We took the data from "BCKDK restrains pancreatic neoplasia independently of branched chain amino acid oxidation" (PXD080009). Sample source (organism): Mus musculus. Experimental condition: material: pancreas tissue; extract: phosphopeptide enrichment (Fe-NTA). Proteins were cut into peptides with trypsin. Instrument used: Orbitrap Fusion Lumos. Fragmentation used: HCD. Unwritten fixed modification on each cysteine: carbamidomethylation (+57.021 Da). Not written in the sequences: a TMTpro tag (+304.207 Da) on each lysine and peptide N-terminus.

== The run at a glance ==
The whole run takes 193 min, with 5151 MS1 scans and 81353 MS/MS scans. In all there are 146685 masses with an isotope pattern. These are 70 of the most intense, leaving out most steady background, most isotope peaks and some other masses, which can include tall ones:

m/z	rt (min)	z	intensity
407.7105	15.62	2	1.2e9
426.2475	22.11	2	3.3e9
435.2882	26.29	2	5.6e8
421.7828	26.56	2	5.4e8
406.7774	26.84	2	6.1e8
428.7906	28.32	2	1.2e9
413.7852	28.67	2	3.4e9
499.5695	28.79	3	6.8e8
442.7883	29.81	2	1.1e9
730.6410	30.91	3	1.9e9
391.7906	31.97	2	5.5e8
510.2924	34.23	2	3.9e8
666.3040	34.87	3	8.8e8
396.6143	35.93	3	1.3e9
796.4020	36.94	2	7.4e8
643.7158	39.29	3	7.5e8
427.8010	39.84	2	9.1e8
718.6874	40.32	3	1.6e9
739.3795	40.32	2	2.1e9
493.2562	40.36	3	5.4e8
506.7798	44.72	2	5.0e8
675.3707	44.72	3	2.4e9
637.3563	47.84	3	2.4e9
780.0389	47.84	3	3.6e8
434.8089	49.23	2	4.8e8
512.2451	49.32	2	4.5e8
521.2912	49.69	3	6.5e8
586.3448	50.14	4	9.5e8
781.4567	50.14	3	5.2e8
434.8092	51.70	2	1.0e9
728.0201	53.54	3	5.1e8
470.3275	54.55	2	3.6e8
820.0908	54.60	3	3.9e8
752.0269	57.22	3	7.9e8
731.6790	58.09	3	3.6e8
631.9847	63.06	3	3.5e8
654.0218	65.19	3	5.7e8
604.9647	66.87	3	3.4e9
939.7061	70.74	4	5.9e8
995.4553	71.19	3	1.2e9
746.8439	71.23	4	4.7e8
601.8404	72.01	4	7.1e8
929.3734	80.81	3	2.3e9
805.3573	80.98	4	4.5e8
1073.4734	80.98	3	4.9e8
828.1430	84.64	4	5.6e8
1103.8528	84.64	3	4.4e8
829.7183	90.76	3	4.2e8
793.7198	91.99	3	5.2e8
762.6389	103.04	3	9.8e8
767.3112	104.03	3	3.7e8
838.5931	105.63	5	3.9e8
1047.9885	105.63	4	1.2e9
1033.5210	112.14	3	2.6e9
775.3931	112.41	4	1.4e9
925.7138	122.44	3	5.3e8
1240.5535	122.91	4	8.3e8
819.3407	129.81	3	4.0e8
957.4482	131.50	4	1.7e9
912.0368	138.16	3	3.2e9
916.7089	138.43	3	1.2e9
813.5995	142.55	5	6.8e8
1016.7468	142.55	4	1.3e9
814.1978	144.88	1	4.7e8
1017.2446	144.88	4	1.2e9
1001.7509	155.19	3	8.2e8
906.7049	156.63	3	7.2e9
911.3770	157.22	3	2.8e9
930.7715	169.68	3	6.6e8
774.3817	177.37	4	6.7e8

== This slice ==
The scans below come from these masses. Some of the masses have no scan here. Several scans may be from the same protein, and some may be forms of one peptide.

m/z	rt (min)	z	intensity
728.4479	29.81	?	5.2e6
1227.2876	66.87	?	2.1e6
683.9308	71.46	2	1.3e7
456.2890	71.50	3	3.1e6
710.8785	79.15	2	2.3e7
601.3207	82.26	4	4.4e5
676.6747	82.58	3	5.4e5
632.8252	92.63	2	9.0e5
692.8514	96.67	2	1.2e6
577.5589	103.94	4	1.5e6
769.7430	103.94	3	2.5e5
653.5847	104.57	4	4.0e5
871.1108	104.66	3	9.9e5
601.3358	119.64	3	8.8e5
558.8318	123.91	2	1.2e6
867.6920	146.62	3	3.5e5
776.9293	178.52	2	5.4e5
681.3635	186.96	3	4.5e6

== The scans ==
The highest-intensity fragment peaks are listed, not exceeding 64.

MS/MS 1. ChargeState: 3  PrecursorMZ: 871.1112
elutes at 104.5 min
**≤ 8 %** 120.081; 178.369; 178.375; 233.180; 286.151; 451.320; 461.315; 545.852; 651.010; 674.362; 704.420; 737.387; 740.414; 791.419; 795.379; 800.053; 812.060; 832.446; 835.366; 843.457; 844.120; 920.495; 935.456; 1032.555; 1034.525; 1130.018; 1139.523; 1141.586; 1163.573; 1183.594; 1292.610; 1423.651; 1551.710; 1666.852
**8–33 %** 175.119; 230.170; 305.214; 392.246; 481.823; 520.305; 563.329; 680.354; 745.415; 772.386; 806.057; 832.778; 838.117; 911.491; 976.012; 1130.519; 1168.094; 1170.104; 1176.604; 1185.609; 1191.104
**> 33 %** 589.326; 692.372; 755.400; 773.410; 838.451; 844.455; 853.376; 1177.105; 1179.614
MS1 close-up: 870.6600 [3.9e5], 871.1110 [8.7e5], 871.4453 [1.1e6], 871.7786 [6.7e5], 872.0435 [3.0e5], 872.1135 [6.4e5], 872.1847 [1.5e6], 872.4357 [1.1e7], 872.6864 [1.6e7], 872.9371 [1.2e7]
Proposed peptide: RKS(ph)QMEEVQDELFQR
P(correct): 99%
What each peak is:
immonium F: 120.081
y1: 175.119
y2-NH3: 286.151
whole tag: 305.214
b1: 461.315
b3-H3PO4²⁺: 481.823
b4-H3PO4²⁺: 545.852
y4: 563.329
y5-H2O: 674.362
y5: 692.372
b7-H3PO4²⁺: 740.414
precursor-H3PO4³⁺: 838.451
b10-H3PO4²⁺: 911.491
y7: 935.456
b11-H3PO4²⁺: 976.012
b12-H3PO4²⁺: 1032.555
y8: 1034.525
y9: 1163.573
y10: 1292.610
y11: 1423.651
y12: 1551.710

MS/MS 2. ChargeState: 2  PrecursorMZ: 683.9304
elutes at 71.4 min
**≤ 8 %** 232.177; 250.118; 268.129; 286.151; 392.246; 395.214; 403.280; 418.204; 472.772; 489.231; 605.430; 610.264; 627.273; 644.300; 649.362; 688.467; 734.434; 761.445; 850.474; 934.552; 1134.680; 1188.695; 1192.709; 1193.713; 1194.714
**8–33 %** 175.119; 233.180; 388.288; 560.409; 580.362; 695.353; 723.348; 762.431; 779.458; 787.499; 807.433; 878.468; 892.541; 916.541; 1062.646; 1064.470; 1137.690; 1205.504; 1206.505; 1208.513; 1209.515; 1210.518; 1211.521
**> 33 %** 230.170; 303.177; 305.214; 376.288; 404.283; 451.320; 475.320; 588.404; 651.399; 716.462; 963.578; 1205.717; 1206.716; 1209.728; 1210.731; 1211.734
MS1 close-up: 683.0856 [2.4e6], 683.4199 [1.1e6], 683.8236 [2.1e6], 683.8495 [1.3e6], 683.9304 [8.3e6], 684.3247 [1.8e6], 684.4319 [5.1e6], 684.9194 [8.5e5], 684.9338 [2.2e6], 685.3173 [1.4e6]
Proposed peptide: VALQAEK
P(correct): 99%
What each peak is:
whole tag: 305.214
a1: 376.288
b1: 404.283
y1: 451.320
b2: 475.320
a3: 560.409
y2: 580.362
b3: 588.404
y3: 651.399
a4: 688.467
b4: 716.462
y4-H2O: 761.445
y4-NH3: 762.431
y4: 779.458
b5: 787.499
y5: 892.541
b6: 916.541
y6: 963.578

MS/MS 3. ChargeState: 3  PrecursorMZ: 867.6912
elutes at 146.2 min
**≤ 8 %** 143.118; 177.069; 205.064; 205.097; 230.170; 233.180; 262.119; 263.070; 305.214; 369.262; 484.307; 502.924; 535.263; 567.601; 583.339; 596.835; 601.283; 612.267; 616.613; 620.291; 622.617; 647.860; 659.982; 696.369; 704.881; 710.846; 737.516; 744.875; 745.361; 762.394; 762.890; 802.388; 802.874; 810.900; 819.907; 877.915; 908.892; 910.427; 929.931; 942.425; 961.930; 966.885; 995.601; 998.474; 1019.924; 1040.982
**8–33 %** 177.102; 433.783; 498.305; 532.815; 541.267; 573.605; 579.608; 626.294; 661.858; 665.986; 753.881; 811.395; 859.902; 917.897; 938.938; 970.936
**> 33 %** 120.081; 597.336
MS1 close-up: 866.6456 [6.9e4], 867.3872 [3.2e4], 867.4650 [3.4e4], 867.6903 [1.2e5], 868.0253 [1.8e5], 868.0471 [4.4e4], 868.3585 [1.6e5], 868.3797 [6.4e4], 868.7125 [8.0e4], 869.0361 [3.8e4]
Proposed peptide: unassigned

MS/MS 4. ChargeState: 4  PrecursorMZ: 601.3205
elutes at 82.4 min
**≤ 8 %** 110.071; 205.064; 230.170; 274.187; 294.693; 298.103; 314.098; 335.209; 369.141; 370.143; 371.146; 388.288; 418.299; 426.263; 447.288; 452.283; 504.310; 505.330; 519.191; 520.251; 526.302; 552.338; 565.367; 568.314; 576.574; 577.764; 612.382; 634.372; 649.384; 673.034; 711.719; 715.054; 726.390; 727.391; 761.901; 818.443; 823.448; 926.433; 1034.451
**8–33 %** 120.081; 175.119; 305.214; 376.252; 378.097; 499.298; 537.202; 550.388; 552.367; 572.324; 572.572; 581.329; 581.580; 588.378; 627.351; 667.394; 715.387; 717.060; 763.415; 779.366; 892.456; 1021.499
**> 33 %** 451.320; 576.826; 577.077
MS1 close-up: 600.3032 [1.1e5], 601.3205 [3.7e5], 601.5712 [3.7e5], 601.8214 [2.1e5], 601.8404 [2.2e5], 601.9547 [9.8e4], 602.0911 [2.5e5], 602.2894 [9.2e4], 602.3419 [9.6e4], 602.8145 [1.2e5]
Proposed peptide: AHRLS(ph)AEERDQLLPNLR
P(correct): 99%
What each peak is:
immonium H: 110.071
y1: 175.119
whole tag: 305.214
b3²⁺: 335.209
b1: 376.252
b5-H3PO4²⁺: 426.263
y4: 499.298
b7-H3PO4²⁺: 526.302
precursor-H3PO4⁴⁺: 576.826
precursor-H3PO4⁴⁺+i: 577.077
y5: 612.382
y10²⁺: 627.351
b10-H3PO4²⁺: 726.390
y12²⁺: 727.391
y13-H3PO4²⁺: 761.901
y14-H3PO4²⁺: 818.443

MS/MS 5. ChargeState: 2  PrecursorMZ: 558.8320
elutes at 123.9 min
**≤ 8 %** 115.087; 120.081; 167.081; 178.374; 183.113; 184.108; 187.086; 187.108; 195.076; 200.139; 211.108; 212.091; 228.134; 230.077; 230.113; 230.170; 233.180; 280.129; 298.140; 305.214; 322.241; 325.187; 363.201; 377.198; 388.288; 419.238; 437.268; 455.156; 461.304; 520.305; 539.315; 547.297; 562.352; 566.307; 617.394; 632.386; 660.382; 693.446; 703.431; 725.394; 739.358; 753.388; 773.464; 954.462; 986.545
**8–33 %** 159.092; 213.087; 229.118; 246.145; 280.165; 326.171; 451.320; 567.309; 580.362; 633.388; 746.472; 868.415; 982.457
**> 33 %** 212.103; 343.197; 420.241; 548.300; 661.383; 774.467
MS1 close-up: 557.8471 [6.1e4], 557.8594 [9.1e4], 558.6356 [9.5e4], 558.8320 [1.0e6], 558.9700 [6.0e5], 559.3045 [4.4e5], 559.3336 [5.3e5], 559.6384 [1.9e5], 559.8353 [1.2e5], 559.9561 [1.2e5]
Proposed peptide: DQLLPNL
P(correct): 95%
What each peak is:
PN-CO internal: 184.108
PN internal: 212.103
y2-H2O: 228.134
y2-NH3: 229.118
y2: 246.145
whole tag: 305.214
y3-H2O: 325.187
y3-NH3: 326.171
y3: 343.197
b1: 420.241
a2: 520.305
b2: 548.300
a3: 633.388
b3: 661.383
a4: 746.472
b4: 774.467

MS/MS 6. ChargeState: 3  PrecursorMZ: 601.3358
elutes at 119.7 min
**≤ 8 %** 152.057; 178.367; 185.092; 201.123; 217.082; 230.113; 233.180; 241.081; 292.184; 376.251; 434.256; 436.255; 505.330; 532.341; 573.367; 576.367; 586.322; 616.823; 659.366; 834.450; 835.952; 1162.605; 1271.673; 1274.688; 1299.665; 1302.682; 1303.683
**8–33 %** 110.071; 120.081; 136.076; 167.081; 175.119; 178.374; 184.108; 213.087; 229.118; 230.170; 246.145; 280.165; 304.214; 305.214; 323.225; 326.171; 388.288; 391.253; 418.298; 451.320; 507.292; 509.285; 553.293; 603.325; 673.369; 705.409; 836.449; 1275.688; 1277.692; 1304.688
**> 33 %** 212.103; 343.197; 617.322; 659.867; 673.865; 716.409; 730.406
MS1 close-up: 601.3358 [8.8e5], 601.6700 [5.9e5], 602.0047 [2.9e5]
Proposed peptide: LSAEERDQLLPNL
P(correct): 99%
What each peak is:
y2-NH3: 229.118
y2: 246.145
whole tag: 305.214
y3-NH3: 326.171
y3: 343.197
b1: 418.298
b2: 505.330
b7²⁺: 553.293
b3: 576.367
b8²⁺: 617.322
b9²⁺: 673.865
b4: 705.409
b10²⁺: 730.406
b5: 834.450
b12²⁺: 835.952

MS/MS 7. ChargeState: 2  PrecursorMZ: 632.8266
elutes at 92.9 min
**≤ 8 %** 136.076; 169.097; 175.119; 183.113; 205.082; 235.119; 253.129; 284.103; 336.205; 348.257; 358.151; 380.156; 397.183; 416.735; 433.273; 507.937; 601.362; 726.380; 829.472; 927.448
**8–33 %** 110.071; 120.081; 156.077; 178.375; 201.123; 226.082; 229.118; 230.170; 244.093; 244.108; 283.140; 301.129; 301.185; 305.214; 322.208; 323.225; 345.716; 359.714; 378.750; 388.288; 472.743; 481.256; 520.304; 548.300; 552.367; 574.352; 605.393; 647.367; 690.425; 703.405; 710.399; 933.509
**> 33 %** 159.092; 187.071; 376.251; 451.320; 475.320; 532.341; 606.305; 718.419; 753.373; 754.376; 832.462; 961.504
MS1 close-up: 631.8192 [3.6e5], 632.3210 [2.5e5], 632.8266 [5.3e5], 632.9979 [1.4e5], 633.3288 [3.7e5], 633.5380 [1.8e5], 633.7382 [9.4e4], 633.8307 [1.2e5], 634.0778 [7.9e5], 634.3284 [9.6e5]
Proposed peptide: AVGWNEVEG
P(correct): 99%
What each peak is:
immonium W: 159.092
y2-H2O: 187.071
y2: 205.082
whole tag: 305.214
a1: 348.257
GWN internal: 358.151
b1: 376.251
b2: 475.320
b3: 532.341
a4: 690.425
b4: 718.419
b5: 832.462
a6: 933.509
b6: 961.504

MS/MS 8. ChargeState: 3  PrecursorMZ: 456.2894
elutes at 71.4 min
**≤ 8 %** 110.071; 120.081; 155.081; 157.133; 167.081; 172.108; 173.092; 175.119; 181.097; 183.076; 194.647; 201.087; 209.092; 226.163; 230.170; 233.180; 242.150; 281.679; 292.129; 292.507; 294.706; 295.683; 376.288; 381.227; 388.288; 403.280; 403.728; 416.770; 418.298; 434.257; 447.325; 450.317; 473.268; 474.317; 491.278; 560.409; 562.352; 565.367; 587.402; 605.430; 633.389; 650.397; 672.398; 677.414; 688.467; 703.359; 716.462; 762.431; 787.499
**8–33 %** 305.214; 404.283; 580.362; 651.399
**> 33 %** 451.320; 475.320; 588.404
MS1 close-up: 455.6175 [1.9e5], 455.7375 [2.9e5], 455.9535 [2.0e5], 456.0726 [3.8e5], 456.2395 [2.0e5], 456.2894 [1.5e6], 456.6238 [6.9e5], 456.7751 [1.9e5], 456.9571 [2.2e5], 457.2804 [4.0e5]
Same neutral mass as scan 2, at another charge and at about the same time. Shared peaks include that scan's b1, b2, b3, b4, b5, y1, y2 and y3.
Proposed peptide: VALQAEK
P(correct): 95%
What each peak is:
AE-CO internal: 173.092
AE-H2O internal: 183.076
AE internal: 201.087
y1²⁺: 226.163
LQ internal: 242.150
y2-H2O²⁺: 281.679
whole tag: 305.214
a1: 376.288
y4-H2O²⁺: 381.227
b1: 404.283
a2: 447.325
y1: 451.320
b2: 475.320
a3: 560.409
y2-H2O: 562.352
y2: 580.362
b3: 588.404
y3-H2O: 633.389
y3: 651.399
a4: 688.467
b4: 716.462
y4-NH3: 762.431
b5: 787.499

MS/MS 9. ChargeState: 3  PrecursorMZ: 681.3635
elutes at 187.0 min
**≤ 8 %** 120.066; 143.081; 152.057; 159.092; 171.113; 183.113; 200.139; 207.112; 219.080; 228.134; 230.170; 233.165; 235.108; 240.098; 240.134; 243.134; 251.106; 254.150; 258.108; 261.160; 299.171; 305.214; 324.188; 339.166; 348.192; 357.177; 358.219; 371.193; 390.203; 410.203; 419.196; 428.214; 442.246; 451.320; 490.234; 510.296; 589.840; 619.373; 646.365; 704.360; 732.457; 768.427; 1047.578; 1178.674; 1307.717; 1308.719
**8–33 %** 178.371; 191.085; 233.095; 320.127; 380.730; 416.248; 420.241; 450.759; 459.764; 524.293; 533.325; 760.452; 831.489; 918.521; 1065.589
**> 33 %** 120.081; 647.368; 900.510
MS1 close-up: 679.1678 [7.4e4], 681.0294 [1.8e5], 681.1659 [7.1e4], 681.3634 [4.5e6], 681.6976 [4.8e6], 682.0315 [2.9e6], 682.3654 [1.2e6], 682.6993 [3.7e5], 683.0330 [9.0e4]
Proposed peptide: DINLASFIEQVAVSMT
P(correct): 99%
What each peak is:
y1: 120.066
immonium F: 120.081
VA internal: 171.113
SM-CO internal: 191.085
IN-CO internal: 200.139
SF-CO internal: 207.112
SM internal: 219.080
IN internal: 228.134
y2-H2O: 233.095
FI-CO internal: 233.165
SF internal: 235.108
EQ-H2O internal: 240.098
IE internal: 243.134
y2: 251.106
EQ internal: 258.108
FI internal: 261.160
NLA internal: 299.171
whole tag: 305.214
y3-H2O: 320.127
EQV-H2O internal: 339.166
SFI internal: 348.192
EQV internal: 357.177
IEQ internal: 371.193
FIE internal: 390.203
y4-H2O: 419.196
b1: 420.241
EQVA internal: 428.214
y5-H2O: 490.234
b2: 533.325
a3: 619.373
b3: 647.368
a4: 732.457
b4: 760.452
b5: 831.489
b6-H2O: 900.510
b6: 918.521
b7-H2O: 1047.578
b7: 1065.589
b8: 1178.674
b9: 1307.717
b9+i: 1308.719

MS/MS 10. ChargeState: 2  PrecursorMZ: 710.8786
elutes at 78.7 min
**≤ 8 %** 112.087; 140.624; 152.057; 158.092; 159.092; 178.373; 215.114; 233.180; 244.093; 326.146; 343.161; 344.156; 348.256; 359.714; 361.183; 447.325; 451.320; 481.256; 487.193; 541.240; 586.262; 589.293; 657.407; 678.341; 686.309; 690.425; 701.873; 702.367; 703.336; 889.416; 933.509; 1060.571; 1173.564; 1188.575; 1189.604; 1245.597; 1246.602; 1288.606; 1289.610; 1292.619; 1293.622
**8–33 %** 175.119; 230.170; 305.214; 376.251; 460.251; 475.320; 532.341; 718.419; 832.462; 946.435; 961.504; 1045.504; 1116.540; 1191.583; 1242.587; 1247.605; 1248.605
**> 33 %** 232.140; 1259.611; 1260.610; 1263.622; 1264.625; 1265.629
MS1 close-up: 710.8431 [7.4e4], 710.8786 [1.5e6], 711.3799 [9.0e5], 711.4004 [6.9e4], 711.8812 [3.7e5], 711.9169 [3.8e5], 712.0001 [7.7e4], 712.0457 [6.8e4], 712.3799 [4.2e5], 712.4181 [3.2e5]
Against scan 7, this peptide measures about 156.10 Da heavier. Recurring here: scan 7's b1, b2, b3, b4, b5 and b6. Moved by the same mass: that scan's y2 to 361.183 (y3 here).
Proposed peptide: AVGWNEVEGR
P(correct): 99%
What each peak is:
immonium R-NH3: 112.087
y1-NH3: 158.092
immonium W: 159.092
y1: 175.119
y2-NH3: 215.114
y2: 232.140
whole tag: 305.214
NEV internal: 343.161
y3-NH3: 344.156
a1: 348.256
y3: 361.183
b1: 376.251
a2: 447.325
y4: 460.251
b2: 475.320
GWNE internal: 487.193
b3: 532.341
y5: 589.293
y6-NH3: 686.309
a4: 690.425
precursor-H2O²⁺: 701.873
precursor-NH3²⁺: 702.367
y6: 703.336
b4: 718.419
b5: 832.462
y7: 889.416
a6: 933.509
y8: 946.435
b6: 961.504
y9: 1045.504
b7: 1060.571

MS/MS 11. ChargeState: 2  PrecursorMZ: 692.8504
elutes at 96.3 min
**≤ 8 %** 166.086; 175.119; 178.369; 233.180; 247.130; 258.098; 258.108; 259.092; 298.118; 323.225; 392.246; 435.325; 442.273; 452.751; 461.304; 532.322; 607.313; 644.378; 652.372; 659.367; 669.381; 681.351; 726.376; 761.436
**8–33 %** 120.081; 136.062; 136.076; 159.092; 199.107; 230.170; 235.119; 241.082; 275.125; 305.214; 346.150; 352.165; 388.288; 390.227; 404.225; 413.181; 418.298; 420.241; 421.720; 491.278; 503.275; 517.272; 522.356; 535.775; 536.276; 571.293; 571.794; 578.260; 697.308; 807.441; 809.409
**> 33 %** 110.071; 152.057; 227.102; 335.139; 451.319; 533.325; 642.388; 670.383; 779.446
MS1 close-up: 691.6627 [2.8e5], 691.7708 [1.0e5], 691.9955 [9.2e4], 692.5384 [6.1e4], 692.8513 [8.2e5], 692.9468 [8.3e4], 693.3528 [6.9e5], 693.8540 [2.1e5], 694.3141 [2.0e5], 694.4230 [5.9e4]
Proposed peptide: LDHHPEWF
P(correct): 99%
What each peak is:
immonium H: 110.071
immonium F: 120.081
immonium W: 159.092
y1: 166.086
PE-CO internal: 199.107
PE internal: 227.102
HP internal: 235.119
HH-CO internal: 247.130
HH internal: 275.125
whole tag: 305.214
y2: 352.165
b4²⁺: 404.225
PEW internal: 413.181
b1: 418.298
b5²⁺: 452.751
b6²⁺: 517.272
b2: 533.325
y4: 578.260
a3: 642.388
b3-H2O: 652.372
b3: 670.383
y5-H2O: 697.308
a4: 779.446
b4: 807.441

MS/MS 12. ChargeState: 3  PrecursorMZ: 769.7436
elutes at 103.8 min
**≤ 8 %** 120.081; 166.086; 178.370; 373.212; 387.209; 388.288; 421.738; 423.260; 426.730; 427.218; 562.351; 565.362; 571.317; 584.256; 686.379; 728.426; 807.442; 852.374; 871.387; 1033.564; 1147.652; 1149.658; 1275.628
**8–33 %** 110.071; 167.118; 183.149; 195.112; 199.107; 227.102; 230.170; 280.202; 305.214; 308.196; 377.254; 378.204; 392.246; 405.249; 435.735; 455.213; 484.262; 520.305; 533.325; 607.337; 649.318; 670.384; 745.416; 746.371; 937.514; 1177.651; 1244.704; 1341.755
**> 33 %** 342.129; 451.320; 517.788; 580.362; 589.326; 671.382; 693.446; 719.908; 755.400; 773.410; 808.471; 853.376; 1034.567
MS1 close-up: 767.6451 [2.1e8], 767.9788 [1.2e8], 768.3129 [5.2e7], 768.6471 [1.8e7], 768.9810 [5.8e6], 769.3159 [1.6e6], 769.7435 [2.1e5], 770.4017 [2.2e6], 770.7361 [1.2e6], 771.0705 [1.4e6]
Against scan 11, the neutral mass is about 922.52 Da heavier. Recurring here: that scan's b2, b3 and b4.
Proposed peptide: LDHHPEWFNVYNK
P(correct): 90%
What each peak is:
immonium H: 110.071
immonium F: 120.081
whole tag: 305.214
y1: 451.320
b2: 533.325
y2: 565.362
b3: 670.384
y3: 728.426
b4: 807.442

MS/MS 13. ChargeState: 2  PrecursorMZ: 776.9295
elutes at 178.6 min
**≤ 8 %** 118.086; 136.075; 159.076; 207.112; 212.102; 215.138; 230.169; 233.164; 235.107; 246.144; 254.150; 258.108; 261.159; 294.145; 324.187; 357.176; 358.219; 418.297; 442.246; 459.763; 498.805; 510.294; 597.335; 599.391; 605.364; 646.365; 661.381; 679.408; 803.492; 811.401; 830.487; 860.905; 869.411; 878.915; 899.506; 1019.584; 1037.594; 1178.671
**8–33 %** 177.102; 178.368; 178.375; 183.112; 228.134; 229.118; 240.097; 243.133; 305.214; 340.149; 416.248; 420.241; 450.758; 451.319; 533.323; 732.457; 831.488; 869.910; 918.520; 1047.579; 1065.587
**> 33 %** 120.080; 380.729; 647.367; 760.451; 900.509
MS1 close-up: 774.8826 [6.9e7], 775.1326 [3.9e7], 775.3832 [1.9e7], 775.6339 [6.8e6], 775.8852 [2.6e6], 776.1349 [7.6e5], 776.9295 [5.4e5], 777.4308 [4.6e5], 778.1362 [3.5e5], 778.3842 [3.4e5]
Relative to scan 9, this peptide measures about 489.22 Da lighter. Recurring here: scan 9's b1, b2, b3, b4, b5, b6, b7 and b8.
Proposed peptide: DINLASFIEQV
P(correct): 99%
What each peak is:
y1: 118.086
immonium F: 120.080
AS internal: 159.076
SF-CO internal: 207.112
IE-CO internal: 215.138
y2-H2O: 228.134
y2-NH3: 229.118
FI-CO internal: 233.164
SF internal: 235.107
EQ-H2O internal: 240.097
IE internal: 243.133
y2: 246.144
EQ internal: 258.108
FI internal: 261.159
whole tag: 305.214
y3-H2O: 357.176
b1: 420.241
b2: 533.323
b3: 647.367
a4: 732.457
b4: 760.451
a5: 803.492
b5: 831.488
b6-H2O: 900.509
b6: 918.520
a7: 1037.594
b7-H2O: 1047.579
b7: 1065.587
b8: 1178.671

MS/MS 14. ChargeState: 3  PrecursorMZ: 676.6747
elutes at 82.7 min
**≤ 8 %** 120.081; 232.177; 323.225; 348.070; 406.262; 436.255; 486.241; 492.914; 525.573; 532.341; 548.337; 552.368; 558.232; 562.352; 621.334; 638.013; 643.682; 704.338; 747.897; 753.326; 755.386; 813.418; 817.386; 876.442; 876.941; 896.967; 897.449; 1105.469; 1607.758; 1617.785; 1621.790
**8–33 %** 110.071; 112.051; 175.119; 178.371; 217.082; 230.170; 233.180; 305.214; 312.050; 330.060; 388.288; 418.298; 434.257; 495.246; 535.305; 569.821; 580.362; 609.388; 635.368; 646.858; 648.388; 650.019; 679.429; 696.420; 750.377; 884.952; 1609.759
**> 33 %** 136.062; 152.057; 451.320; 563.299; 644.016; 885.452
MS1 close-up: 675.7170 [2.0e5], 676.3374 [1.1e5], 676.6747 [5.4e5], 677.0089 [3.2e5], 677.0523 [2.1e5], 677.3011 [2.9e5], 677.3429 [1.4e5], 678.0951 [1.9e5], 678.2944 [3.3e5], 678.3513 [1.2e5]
Proposed peptide: MGQEFVES(ph)KER
P(correct): 99%
What each peak is:
immonium F: 120.081
y1: 175.119
whole tag: 305.214
b1: 436.255
b3: 621.334
precursor-H3PO4³⁺: 644.016
y10-H3PO4²⁺: 747.897
b4: 750.377
y4-H2O: 885.452
b5: 897.449

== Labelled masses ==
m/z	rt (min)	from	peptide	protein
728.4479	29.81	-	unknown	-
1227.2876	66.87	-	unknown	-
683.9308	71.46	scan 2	VALQAEK	Pcbd1 (or a close relative)
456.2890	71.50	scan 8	VALQAEK	Pcbd1 (or a close relative)
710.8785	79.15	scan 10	AVGWNEVEGR	Pcbd1
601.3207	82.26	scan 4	AHRLS(ph)AEERDQLLPNLR	Pcbd1
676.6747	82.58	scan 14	MGQEFVES(ph)KER	Wasf2
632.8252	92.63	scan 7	AVGWNEVEG	Pcbd1
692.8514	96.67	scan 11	LDHHPEWF	Pcbd1
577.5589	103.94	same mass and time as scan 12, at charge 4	LDHHPEWFNVYNK	Pcbd1
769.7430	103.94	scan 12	LDHHPEWFNVYNK	Pcbd1
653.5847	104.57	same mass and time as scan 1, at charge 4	RKS(ph)QMEEVQDELFQR	Eps8
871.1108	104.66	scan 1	RKS(ph)QMEEVQDELFQR	Eps8
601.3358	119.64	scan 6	LSAEERDQLLPNL	Pcbd1
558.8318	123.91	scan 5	DQLLPNL	Pcbd1 (or a close relative)
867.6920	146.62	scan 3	unknown	-
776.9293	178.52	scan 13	DINLASFIEQV	Pcbd1
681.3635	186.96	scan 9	DINLASFIEQVAVSMT	Pcbd1

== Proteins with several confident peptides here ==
- Scans 2, 4, 5, 6, 7, 8, 9, 10, 11, 12 and 13: 10 peptides of Pterin-4-alpha-carbinolamine dehydratase (Pcbd1, P61458). These scans cover residues 5-31, 53-72 and 89-104 of its 104 residues. 2 of the peptides could also come from a close relative.